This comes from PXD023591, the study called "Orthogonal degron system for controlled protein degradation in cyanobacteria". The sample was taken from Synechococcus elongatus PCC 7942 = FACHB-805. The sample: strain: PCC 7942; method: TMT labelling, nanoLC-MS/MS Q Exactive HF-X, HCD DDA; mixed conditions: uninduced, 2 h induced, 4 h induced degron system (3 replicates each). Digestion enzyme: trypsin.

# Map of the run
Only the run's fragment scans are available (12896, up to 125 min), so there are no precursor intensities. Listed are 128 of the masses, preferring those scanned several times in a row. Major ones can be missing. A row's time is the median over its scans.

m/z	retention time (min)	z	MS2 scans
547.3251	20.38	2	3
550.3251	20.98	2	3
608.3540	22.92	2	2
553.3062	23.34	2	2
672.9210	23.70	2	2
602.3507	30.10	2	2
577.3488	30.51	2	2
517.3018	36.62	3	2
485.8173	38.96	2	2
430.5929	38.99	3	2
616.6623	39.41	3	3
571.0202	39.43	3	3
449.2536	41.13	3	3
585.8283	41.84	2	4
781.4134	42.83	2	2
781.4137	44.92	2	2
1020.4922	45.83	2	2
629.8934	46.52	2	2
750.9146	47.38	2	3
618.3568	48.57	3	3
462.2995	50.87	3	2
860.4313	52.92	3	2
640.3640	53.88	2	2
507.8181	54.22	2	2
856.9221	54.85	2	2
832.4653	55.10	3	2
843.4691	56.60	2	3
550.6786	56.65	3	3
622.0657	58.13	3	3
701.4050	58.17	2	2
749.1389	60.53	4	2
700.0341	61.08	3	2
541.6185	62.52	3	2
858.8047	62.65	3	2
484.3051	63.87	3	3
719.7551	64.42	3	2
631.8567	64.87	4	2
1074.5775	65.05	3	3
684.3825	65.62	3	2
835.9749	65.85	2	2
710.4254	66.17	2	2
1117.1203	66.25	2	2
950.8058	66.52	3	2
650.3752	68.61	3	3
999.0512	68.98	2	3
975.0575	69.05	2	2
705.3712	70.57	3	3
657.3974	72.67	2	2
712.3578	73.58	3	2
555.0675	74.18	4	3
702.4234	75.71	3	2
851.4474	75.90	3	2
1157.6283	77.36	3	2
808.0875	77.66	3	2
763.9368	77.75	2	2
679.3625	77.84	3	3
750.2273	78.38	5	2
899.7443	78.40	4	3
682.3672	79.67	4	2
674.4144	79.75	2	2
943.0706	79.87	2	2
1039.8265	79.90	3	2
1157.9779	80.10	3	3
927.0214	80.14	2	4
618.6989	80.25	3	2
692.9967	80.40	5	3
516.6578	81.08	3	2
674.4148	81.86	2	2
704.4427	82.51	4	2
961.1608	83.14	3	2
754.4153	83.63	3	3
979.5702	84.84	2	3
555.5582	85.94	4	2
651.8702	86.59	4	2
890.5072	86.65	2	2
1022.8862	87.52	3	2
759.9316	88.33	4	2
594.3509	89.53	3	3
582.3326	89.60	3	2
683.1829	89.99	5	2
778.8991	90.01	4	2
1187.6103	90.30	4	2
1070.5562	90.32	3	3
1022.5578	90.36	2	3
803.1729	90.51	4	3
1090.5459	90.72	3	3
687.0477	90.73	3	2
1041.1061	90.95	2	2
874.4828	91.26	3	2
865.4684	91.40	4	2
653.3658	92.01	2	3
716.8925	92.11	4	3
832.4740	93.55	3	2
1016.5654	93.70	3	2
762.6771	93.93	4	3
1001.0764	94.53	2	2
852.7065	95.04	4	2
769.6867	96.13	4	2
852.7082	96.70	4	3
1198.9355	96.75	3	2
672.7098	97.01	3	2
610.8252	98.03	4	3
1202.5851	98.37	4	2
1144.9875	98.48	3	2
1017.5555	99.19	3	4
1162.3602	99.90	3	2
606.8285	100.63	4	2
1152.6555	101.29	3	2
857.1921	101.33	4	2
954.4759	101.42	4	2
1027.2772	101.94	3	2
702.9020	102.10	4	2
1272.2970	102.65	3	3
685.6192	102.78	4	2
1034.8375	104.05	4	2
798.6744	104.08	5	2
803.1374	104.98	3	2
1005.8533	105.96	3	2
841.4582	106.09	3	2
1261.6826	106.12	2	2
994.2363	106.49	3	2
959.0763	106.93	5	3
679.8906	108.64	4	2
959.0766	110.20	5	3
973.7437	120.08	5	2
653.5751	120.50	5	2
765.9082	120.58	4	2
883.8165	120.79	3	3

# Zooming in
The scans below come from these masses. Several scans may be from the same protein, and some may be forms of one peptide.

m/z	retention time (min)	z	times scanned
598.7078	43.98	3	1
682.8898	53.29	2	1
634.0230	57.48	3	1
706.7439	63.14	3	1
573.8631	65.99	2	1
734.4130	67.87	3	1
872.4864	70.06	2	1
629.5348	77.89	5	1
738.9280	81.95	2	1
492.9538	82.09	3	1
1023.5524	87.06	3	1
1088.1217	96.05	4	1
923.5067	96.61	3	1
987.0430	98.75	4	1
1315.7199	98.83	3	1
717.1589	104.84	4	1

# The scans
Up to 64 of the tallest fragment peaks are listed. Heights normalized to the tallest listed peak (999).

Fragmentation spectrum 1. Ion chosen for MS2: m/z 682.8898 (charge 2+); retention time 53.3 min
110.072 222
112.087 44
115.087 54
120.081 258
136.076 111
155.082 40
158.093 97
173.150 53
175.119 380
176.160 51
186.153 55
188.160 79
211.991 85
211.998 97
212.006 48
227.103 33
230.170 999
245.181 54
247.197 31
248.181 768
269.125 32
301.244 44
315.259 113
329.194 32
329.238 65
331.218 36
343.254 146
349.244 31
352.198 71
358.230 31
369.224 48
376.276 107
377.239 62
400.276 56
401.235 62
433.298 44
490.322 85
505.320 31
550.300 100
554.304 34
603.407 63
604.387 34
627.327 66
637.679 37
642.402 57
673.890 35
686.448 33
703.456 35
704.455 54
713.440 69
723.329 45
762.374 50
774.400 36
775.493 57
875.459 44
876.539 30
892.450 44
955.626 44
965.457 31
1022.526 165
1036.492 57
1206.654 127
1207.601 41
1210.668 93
Fragment annotation:
112.087: imm R-NH3
120.081: imm F
158.093: y1-NH3
175.119: y1
230.170: cleaved tag
315.259: a1
343.254: b1
490.322: b2
603.407: b3
673.890: prec-H2O^2
686.448: b4-H2O
704.455: b4
762.374: y7
775.493: b5
875.459: y8
876.539: b6
1022.526: y9
Peptide call: (tmt)-IFLTATNAER
Reliability: firm
Not ruled out: none

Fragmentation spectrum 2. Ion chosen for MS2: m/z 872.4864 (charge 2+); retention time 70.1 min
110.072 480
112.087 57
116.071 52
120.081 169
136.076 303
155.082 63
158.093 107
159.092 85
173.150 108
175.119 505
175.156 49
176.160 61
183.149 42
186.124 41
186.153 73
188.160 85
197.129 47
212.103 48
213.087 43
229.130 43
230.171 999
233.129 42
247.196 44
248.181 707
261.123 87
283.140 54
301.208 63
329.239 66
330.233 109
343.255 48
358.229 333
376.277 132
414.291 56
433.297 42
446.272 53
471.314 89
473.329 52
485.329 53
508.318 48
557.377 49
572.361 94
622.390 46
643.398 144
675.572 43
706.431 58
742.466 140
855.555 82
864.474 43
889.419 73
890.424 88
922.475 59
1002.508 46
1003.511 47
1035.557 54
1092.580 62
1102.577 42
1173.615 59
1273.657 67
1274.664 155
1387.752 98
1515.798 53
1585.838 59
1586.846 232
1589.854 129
Fragment annotation:
112.087: imm R-NH3
136.076: imm Y
158.093: y1-NH3
175.119: y1
229.130: y2-NH3
230.171: cleaved tag
330.233: a1
358.229: b1
471.314: b2
572.361: b3
643.398: b4
742.466: b5
855.555: b6
889.419: y7
1002.508: y8
1003.511: y8 13C
1273.657: y11
Peptide call: (tmt)-QITAVLPYYGYAR
Reliability: firm
Not ruled out: none

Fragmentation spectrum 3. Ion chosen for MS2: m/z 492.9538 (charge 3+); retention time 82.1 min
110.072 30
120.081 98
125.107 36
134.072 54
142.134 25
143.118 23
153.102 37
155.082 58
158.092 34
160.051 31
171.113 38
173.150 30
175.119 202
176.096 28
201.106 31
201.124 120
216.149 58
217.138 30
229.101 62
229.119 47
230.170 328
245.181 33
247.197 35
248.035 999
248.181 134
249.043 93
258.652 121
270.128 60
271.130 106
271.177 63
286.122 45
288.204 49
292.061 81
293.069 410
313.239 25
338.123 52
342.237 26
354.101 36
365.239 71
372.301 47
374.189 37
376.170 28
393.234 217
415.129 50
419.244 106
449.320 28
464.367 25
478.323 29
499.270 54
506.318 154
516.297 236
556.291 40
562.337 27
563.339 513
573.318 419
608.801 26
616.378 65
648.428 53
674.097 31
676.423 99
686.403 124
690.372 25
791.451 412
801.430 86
Fragment annotation:
143.118: internal LG-CO
155.082: internal GP
158.092: y1-NH3
171.113: internal LG
175.119: y1
201.106: internal PM-CO
201.124: internal ID-CO
229.101: internal PM
229.119: internal ID
230.170: cleaved tag
258.652: y4^2
271.177: y2-NH3
286.122: internal GPM
288.204: y2
365.239: a1
393.234: b1
419.244: y3
478.323: a2
499.270: y4-NH3
506.318: b2
516.297: y4
556.291: y5-NH3
563.339: b3
573.318: y5
648.428: a4
676.423: b4
686.403: y6
791.451: b5
801.430: y7
Peptide call: (tmt)-YLGIDLGPMIR
Reliability: firm
Not ruled out: none

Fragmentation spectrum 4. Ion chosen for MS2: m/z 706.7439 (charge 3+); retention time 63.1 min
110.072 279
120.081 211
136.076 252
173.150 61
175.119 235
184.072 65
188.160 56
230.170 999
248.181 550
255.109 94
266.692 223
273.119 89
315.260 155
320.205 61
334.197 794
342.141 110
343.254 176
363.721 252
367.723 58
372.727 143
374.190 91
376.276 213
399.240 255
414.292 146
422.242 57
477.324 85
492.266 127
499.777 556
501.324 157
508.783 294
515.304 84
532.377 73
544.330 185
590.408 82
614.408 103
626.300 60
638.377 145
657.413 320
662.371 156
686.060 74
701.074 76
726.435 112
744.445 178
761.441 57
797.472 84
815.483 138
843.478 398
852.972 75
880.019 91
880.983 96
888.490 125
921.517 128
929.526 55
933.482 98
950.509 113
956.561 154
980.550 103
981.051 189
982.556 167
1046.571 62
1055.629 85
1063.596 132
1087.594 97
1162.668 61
Fragment annotation:
230.170: cleaved tag
266.692: y2^2
315.260: a1
343.254: b1
367.723: y4^2
376.276: y1
414.292: b2
501.324: b3
532.377: y2
614.408: b4
638.377: y9^2
701.074: prec-NH3^3
815.483: a6
843.478: b6
852.972: y13^2
888.490: y14^2
933.482: y6-NH3
950.509: y6
956.561: b7
1046.571: y7-NH3
1055.629: b8
1063.596: y7
1162.668: y8
Peptide call: (tmt)-IASINDLVISESDRK(tmt)
Reliability: firm
Not ruled out: none

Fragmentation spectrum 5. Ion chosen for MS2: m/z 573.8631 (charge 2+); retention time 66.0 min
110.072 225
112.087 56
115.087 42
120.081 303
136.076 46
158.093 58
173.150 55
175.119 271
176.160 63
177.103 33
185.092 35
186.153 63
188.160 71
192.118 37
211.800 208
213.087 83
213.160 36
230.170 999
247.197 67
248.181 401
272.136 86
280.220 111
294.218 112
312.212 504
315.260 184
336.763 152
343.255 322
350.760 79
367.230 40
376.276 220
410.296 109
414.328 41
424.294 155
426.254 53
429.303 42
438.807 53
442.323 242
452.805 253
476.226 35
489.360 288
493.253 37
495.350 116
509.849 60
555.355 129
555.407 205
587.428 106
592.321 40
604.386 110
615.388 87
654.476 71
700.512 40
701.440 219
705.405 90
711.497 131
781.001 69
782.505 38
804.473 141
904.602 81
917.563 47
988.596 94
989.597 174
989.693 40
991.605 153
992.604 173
Fragment annotation:
112.087: imm R-NH3
120.081: imm F
158.093: y1-NH3
175.119: y1
230.170: cleaved tag
272.136: y2-NH3
315.260: a1
343.255: b1
414.328: a2
442.323: b2
476.226: y4-NH3
493.253: y4
555.407: b3
592.321: y5
654.476: b4
705.405: y6
711.497: b5
804.473: y7
Peptide call: (tmt)-LVLVGFNR
Reliability: firm
Not ruled out: none

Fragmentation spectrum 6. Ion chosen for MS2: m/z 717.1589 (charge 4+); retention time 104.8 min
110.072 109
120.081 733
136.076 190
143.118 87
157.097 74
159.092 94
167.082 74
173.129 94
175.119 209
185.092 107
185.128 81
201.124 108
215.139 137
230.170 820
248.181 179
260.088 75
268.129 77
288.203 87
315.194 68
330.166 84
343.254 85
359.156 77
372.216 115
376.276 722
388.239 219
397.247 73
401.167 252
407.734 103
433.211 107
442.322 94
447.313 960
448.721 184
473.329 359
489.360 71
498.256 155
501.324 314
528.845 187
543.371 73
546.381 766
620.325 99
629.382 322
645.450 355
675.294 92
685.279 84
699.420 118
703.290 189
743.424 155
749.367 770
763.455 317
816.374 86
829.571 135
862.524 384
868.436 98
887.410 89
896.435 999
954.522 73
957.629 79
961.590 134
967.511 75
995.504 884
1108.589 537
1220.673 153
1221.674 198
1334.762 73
Fragment annotation:
120.081: imm F
157.097: internal PS-CO
167.082: internal PS-H2O
185.092: internal PS
185.128: internal AI
230.170: cleaved tag
376.276: y1
401.167: internal PSTD
447.313: y2
546.381: y3
620.325: b4
645.450: y4
749.367: b5
829.571: y6
868.436: a6
896.435: b6
957.629: y8
967.511: a7
995.504: b7
1108.589: b8
1221.674: b9
1334.762: b10
Peptide call: (tmt)-FGGEEFVLLLPSTDSSGAIAVVAK(tmt)
Reliability: firm
Not ruled out: none

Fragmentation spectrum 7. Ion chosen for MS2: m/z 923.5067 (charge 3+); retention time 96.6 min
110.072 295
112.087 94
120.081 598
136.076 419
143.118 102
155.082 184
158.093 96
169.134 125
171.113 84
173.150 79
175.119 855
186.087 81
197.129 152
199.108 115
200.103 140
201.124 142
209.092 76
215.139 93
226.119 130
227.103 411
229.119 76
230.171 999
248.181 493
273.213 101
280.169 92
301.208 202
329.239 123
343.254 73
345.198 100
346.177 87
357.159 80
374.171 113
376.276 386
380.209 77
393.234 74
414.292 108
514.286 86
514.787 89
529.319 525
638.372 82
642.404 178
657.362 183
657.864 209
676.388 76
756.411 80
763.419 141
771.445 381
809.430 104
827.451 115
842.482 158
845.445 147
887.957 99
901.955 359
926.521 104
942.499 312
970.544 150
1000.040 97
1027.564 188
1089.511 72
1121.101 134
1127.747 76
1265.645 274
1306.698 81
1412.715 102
Fragment annotation:
112.087: imm R-NH3
158.093: y1-NH3
175.119: y1
230.171: cleaved tag
273.213: a1
280.169: y4^2
301.208: b1
380.209: y6^2
414.292: b2
529.319: b3
642.404: b4
657.362: y11^2
657.864: y11^2 13C
771.445: b5
842.482: b6
970.544: b7
1027.564: b8
Peptide call: (tmt)-ALDLEAQGLTVDLAQLEAEIRDR
Reliability: firm
Not ruled out: none

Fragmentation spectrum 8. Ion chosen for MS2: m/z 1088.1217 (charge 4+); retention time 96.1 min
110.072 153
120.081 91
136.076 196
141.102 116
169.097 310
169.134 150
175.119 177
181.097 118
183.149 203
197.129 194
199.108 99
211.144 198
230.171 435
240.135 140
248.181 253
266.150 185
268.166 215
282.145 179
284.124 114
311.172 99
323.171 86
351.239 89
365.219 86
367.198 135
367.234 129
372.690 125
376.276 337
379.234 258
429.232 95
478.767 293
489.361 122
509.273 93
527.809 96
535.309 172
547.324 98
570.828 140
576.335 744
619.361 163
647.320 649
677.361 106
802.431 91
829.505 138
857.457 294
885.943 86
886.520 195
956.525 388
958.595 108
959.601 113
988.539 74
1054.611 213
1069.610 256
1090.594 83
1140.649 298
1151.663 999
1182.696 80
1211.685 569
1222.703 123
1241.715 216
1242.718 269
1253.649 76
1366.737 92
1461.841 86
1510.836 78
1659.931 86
Fragment annotation:
141.102: internal AP-CO
169.097: internal AP
169.134: internal PV-CO
181.097: internal PT-H2O
183.149: internal PI-CO
197.129: internal PV
199.108: internal PT
211.144: internal PI
230.171: cleaved tag
240.135: internal AAP
266.150: internal PAP
268.166: internal PVA
311.172: internal PAAA
323.171: internal PPAG
365.219: internal APVP
367.198: internal PAPT
367.234: internal PVAV
376.276: y1
379.234: internal PAPL
509.273: internal PTPAAA
527.809: y9^2
547.324: internal PAPLPA
576.335: y10^2
619.361: y4
647.320: b5
829.505: y6
857.457: b7
886.520: y7
956.525: b8
1054.611: y9
1069.610: b9
1140.649: b10
1151.663: y10
1211.685: b11
1222.703: y11
1461.841: y14
1510.836: b14
1659.931: y16
Peptide call: (tmt)-GSTGDPIVIAAPTTPVAVAPVPAPLPAPTPAAAPPAGPLGGEK(tmt)
Reliability: good
Not ruled out: none

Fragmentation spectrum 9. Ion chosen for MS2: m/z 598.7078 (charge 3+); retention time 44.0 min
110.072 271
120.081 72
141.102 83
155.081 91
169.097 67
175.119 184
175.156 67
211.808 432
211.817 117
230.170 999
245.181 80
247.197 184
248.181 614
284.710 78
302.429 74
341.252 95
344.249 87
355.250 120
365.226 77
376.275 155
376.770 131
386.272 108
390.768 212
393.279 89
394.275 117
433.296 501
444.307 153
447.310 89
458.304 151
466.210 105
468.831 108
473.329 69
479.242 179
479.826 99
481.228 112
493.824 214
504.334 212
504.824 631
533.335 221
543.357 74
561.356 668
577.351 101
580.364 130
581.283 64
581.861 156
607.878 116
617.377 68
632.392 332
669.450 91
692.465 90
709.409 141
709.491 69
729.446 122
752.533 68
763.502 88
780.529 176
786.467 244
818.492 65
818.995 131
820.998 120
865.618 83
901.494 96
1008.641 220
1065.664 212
Fragment annotation:
141.102: internal PA-CO
155.081: internal GP
169.097: internal PA
230.170: cleaved tag
355.250: b4^2
365.226: y6^2
376.275: y1
386.272: b1
390.768: b5^2
433.296: y2
447.310: b6^2
504.334: y3
504.824: b7^2
533.335: b8^2
561.356: y4
581.861: b9^2
617.377: b10^2
632.392: y5
692.465: b4-NH3
709.491: b4
729.446: y6
752.533: a5
763.502: b5-NH3
780.529: b5
786.467: y7
901.494: y8
1008.641: b7
1065.664: b8
Peptide call: (tmt)-RPIIAIDGPAGAGK(tmt)
Reliability: firm
Not ruled out: none

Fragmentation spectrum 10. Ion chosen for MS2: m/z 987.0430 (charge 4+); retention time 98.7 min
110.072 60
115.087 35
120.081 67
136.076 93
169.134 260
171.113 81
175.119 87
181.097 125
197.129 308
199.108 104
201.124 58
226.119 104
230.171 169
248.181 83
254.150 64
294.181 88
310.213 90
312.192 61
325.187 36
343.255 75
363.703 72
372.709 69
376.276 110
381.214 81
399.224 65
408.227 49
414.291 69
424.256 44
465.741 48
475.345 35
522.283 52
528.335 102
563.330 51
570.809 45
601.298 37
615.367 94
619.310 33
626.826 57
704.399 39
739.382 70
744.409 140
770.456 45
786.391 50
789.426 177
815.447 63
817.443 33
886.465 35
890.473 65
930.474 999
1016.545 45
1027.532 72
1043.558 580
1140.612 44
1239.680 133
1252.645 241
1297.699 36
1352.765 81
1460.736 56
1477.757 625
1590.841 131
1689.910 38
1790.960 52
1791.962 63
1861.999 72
Fragment annotation:
110.072: imm H
120.081: imm F
136.076: imm Y
169.134: internal PV-CO
171.113: internal GI
175.119: y1
181.097: internal PT-H2O
197.129: internal PV
199.108: internal PT
201.124: internal LS
226.119: internal PQ
230.171: cleaved tag
294.181: internal LPT-H2O
310.213: internal LPV
312.192: internal LPT
343.255: b1
399.224: internal PTLS
414.291: b2
528.335: b3
563.330: y4
615.367: b4
619.310: internal PTLSYG
626.826: y10^2
739.382: y12^2
744.409: b5
789.426: y6
815.447: b6
890.473: y7
930.474: b7
1016.545: y18^2
1027.532: y8
1043.558: b8
1140.612: b9
1239.680: b10
1252.645: y10
1352.765: b11
1460.736: y12-NH3
1477.757: y12
1590.841: y13
1689.910: y14
1790.960: y15
1791.962: y15 13C
1861.999: y16
Peptide call: (tmt)-LANSEADLPVLPTLSYGIATVIPQPQHTPEQLFR
Reliability: firm
Not ruled out: none

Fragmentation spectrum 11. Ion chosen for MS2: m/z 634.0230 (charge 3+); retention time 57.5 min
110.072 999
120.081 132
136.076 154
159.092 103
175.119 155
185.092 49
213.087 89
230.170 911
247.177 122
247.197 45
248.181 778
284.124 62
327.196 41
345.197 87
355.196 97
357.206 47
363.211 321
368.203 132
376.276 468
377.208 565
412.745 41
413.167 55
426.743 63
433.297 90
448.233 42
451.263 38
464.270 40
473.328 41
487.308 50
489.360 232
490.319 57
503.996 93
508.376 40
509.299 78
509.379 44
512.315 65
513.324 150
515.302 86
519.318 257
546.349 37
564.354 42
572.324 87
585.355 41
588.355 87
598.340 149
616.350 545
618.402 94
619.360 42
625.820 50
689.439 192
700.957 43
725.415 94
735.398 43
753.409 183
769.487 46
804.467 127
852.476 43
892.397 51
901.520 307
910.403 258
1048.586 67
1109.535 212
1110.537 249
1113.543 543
Fragment annotation:
110.072: imm H
120.081: imm F
185.092: internal PD-CO
213.087: internal PD
230.170: cleaved tag
284.124: internal PDA
345.197: b1
368.203: b5-H2O^2
376.276: y1
377.208: b5^2
413.167: internal PDAE
426.743: b6^2
451.263: y6^2
487.308: a3
489.360: y2
515.302: b3
588.355: a4
598.340: b4-H2O
616.350: b4
618.402: y3
689.439: y4
725.415: a5
735.398: b5-H2O
753.409: b5
804.467: y5
852.476: b6
901.520: y6
1048.586: y7
Peptide call: (tmt)-DIGTHVFPDAELK(tmt)
Reliability: firm
Not ruled out: none

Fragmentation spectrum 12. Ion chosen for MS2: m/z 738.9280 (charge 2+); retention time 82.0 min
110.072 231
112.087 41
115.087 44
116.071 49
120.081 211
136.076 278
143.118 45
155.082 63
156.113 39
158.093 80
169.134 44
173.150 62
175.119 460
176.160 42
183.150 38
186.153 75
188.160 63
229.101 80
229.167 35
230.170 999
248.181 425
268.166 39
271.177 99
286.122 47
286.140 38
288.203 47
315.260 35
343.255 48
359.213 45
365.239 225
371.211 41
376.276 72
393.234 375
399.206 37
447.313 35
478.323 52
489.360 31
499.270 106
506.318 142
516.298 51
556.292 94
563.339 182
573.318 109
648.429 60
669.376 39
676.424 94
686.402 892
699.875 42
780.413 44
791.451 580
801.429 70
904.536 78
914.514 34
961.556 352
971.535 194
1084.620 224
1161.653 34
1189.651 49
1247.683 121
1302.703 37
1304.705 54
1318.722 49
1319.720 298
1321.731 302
Same neutral mass as scan 3, in a different charge state and at about the same time. Recurring here: scan 3's b4, b5, y1, y2, y4, y5, y6 and y7.
Fragment annotation:
112.087: imm R-NH3
136.076: imm Y
155.082: internal GP
158.093: y1-NH3
175.119: y1
229.101: internal PM
230.170: cleaved tag
268.166: internal LGP
271.177: y2-NH3
286.122: internal GPM
286.140: internal GID
288.203: y2
365.239: a1
393.234: b1
399.206: internal LGPM
478.323: a2
499.270: y4-NH3
506.318: b2
516.298: y4
556.292: y5-NH3
563.339: b3
573.318: y5
648.429: a4
669.376: y6-NH3
676.424: b4
686.402: y6
791.451: b5
801.429: y7
904.536: b6
914.514: y8
961.556: b7
971.535: y9
1084.620: y10
1161.653: a9
1189.651: b9
Peptide call: (tmt)-YLGIDLGPMIR
Reliability: firm
Not ruled out: none

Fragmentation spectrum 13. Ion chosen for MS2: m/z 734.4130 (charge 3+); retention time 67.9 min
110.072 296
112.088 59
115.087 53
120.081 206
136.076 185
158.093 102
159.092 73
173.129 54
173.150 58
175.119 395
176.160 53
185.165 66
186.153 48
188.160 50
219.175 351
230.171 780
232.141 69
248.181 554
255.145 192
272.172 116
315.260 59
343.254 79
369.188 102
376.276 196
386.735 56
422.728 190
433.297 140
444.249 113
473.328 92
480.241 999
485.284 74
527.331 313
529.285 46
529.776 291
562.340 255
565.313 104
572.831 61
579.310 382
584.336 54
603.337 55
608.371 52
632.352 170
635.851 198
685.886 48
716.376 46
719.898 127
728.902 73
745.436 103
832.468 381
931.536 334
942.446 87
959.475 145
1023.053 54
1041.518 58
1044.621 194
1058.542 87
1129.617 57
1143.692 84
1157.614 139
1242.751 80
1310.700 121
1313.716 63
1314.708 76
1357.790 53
Fragment annotation:
112.088: imm R-NH3
120.081: imm F
158.093: y1-NH3
175.119: y1
230.171: cleaved tag
255.145: y2-NH3
272.172: y2
369.188: y3-NH3
422.728: b5^2
480.241: b6^2
485.284: y4
529.776: b7^2
579.310: b8^2
584.336: b3-NH3
632.352: y5
635.851: b9^2
719.898: b11-H2O^2
728.902: b11^2
745.436: y6
832.468: y7
931.536: y8
942.446: b6-NH3
959.475: b6
1041.518: b7-NH3
1044.621: y9
1058.542: b7
1129.617: a8
1143.692: y10
1157.614: b8
1242.751: y11
1357.790: y12
Peptide call: (tmt)-SRQQDDVVIVSIFVNPR
Reliability: firm
Not ruled out: none

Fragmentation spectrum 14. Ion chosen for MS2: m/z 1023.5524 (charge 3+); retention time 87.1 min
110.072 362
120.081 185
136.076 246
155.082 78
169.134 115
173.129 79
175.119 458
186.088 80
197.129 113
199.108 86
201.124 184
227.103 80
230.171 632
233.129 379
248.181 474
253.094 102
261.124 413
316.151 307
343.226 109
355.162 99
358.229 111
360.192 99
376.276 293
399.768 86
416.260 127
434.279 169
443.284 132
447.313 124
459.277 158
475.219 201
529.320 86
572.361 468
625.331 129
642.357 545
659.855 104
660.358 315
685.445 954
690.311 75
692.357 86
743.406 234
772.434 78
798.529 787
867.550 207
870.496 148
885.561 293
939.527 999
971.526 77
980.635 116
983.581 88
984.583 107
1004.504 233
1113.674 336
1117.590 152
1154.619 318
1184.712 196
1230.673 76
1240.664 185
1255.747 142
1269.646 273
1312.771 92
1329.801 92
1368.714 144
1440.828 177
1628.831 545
Fragment annotation:
136.076: imm Y
169.134: internal PV-CO
173.129: internal IS-CO
175.119: y1
186.088: internal GQ
197.129: internal PV
199.108: internal TP
201.124: internal IS
227.103: internal PE
230.171: cleaved tag
233.129: internal PY-CO
261.124: internal PY
316.151: internal SLD
355.162: internal PEQ
358.229: b1
360.192: internal PYV
416.260: y3
459.277: b2
475.219: internal PYVD
572.361: b3
625.331: y5-NH3
642.357: y5
685.445: b4
690.311: internal PYVDSQ
743.406: y6
798.529: b5
867.550: b6-H2O
885.561: b6
939.527: y8
980.635: b7-H2O
1113.674: b8
1154.619: y10
1184.712: b9
1255.747: b10
1269.646: y11
1312.771: b11
1368.714: y12
1440.828: b12
1628.831: y14
Peptide call: (tmt)-QTLLISLDAAGQPYVDSQPVTPEQLR
Reliability: firm
Not ruled out: none
Probable second peptide in the scan: (tmt)-ELGMPIIM(ox)HDFLTAGFTANTTLAK(tmt) (3+), giving y1 376.276, y2 447.313, b3 529.320, b4 660.358, b6 870.496, b7 983.581

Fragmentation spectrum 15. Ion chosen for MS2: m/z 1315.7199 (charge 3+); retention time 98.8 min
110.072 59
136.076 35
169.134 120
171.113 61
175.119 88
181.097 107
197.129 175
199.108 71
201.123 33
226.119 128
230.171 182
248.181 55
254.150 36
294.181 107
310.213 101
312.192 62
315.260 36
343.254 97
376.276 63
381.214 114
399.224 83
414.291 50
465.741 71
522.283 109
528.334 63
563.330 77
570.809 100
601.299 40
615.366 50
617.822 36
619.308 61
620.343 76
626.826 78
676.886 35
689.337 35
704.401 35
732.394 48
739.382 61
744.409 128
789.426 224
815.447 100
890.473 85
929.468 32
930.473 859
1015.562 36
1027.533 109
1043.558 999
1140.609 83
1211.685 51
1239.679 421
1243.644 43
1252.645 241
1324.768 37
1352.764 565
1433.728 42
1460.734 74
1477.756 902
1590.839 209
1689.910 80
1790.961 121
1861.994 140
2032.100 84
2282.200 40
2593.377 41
The same neutral mass as scan 10, in a different charge state and at about the same time. Recurring here: that scan's y10, y10^2, y12, y12^2, y13, y14, y15 and y16.
Fragment annotation:
110.072: imm H
136.076: imm Y
169.134: internal PV-CO
171.113: internal GI
175.119: y1
181.097: internal PT-H2O
197.129: internal PV
199.108: internal PT
201.123: internal LS
226.119: internal PQ
230.171: cleaved tag
294.181: internal LPT-H2O
310.213: internal LPV
312.192: internal LPT
315.260: a1
343.254: b1
399.224: internal PTLS
414.291: b2
528.334: b3
563.330: y4
615.366: b4
617.822: y10-H2O^2
619.308: internal PTLSYG
626.826: y10^2
689.337: internal PQPQHT
739.382: y12^2
744.409: b5
789.426: y6
815.447: b6
890.473: y7
930.473: b7
1015.562: a8
1027.533: y8
1043.558: b8
1140.609: b9
1211.685: a10
1239.679: b10
1252.645: y10
1324.768: a11
1352.764: b11
1460.734: y12-NH3
1477.756: y12
1590.839: y13
1689.910: y14
1790.961: y15
1861.994: y16
2032.100: y18
2282.200: y20
2593.377: y23
Peptide call: (tmt)-LANSEADLPVLPTLSYGIATVIPQPQHTPEQLFR
Reliability: firm
Not ruled out: none

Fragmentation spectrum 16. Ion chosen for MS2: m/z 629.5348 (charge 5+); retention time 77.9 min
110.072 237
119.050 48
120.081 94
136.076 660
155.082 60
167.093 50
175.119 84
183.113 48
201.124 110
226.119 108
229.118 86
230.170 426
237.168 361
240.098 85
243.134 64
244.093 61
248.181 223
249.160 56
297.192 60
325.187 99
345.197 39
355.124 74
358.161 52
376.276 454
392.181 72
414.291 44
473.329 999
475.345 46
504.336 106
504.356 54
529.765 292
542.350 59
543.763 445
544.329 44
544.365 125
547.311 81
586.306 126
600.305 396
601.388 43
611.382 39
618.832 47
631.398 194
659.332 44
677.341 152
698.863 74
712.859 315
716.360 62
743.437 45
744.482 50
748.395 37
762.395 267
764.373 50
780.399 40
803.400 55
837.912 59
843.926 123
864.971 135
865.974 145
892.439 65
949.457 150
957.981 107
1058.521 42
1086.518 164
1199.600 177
Fragment annotation:
110.072: imm H
136.076: imm Y
155.082: internal PG
183.113: internal LS-H2O
201.124: internal LS
226.119: internal PGA
229.118: internal LD
230.170: cleaved tag
237.168: y2^2
243.134: internal LE
244.093: internal QD
325.187: internal PGAV
345.197: b1
358.161: internal DLE
376.276: y1
392.181: internal YLD
473.329: y2
543.763: b7^2
544.365: y3
600.305: b8^2
631.398: y4
677.341: b10^2
712.859: b11^2
744.482: y5
762.395: b12^2
764.373: b4
843.926: b13^2
892.439: b5
949.457: b6
957.981: b15^2
1058.521: a7
1086.518: b7
1199.600: b8
Peptide call: (tmt)-DQYQQGHLPGAVYLDLEQDLSAPK(tmt)
Reliability: firm
Not ruled out: none

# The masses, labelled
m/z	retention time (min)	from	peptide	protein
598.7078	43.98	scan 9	(tmt)-RPIIAIDGPAGAGK(tmt)	panC/cmk
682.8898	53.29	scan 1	(tmt)-IFLTATNAER	panC/cmk
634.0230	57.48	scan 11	(tmt)-DIGTHVFPDAELK(tmt)	panC/cmk
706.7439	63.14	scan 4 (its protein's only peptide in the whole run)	(tmt)-IASINDLVISESDRK(tmt)	Uncharacterized protein (Q31PF0) (rests on one peptide)
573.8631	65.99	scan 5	(tmt)-LVLVGFNR	Biopolymer transport ExbD like protein (Q31KG1)
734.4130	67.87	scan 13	(tmt)-SRQQDDVVIVSIFVNPR	panC/cmk
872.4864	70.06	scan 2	(tmt)-QITAVLPYYGYAR	prs
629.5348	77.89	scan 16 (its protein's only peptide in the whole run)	(tmt)-DQYQQGHLPGAVYLDLEQDLSAPK(tmt)	3-mercaptopyruvate sulfurtransferase (Q31KG2) (rests on one peptide)
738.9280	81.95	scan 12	(tmt)-YLGIDLGPMIR	prs
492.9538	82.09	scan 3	(tmt)-YLGIDLGPMIR	prs
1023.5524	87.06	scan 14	(tmt)-QTLLISLDAAGQPYVDSQPVTPEQLR	Biopolymer transport ExbD like protein (Q31KG1)
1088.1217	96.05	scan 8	(tmt)-GSTGDPIVIAAPTTPVAVAPVPAPLPAPTPAAAPPAGPLGGEK(tmt)	-
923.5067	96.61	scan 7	(tmt)-ALDLEAQGLTVDLAQLEAEIRDR	panC/cmk
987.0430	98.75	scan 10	(tmt)-LANSEADLPVLPTLSYGIATVIPQPQHTPEQLFR	Diguanylate cyclase with GAF sensor (Q31MP6)
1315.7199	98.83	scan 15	(tmt)-LANSEADLPVLPTLSYGIATVIPQPQHTPEQLFR	Diguanylate cyclase with GAF sensor (Q31MP6)
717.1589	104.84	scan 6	(tmt)-FGGEEFVLLLPSTDSSGAIAVVAK(tmt)	Diguanylate cyclase with GAF sensor (Q31MP6)

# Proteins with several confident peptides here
- Scans 1, 7, 9, 11 and 13: 5 peptides of Bifunctional pantoate ligase/cytidylate kinase (panC/cmk, Q31P38). These scans cover residues 41-57, 283-296, 415-437 and 442-464 of its 527 residues.
- Scans 2, 3 and 12: 2 peptides of Ribose-phosphate pyrophosphokinase (prs, Q59988). These scans cover residues 40-50 and 102-114 of its 331 residues.
- Scans 5 and 14: 2 peptides of Biopolymer transport ExbD like protein (Synpcc7942_2428, Q31KG1). These scans cover residues 59-92 of its 148 residues.
- Scans 6, 10 and 15: 2 peptides of Diguanylate cyclase with GAF sensor (Synpcc7942_1643, Q31MP6). These scans cover residues 419-442 and 447-480 of its 506 residues.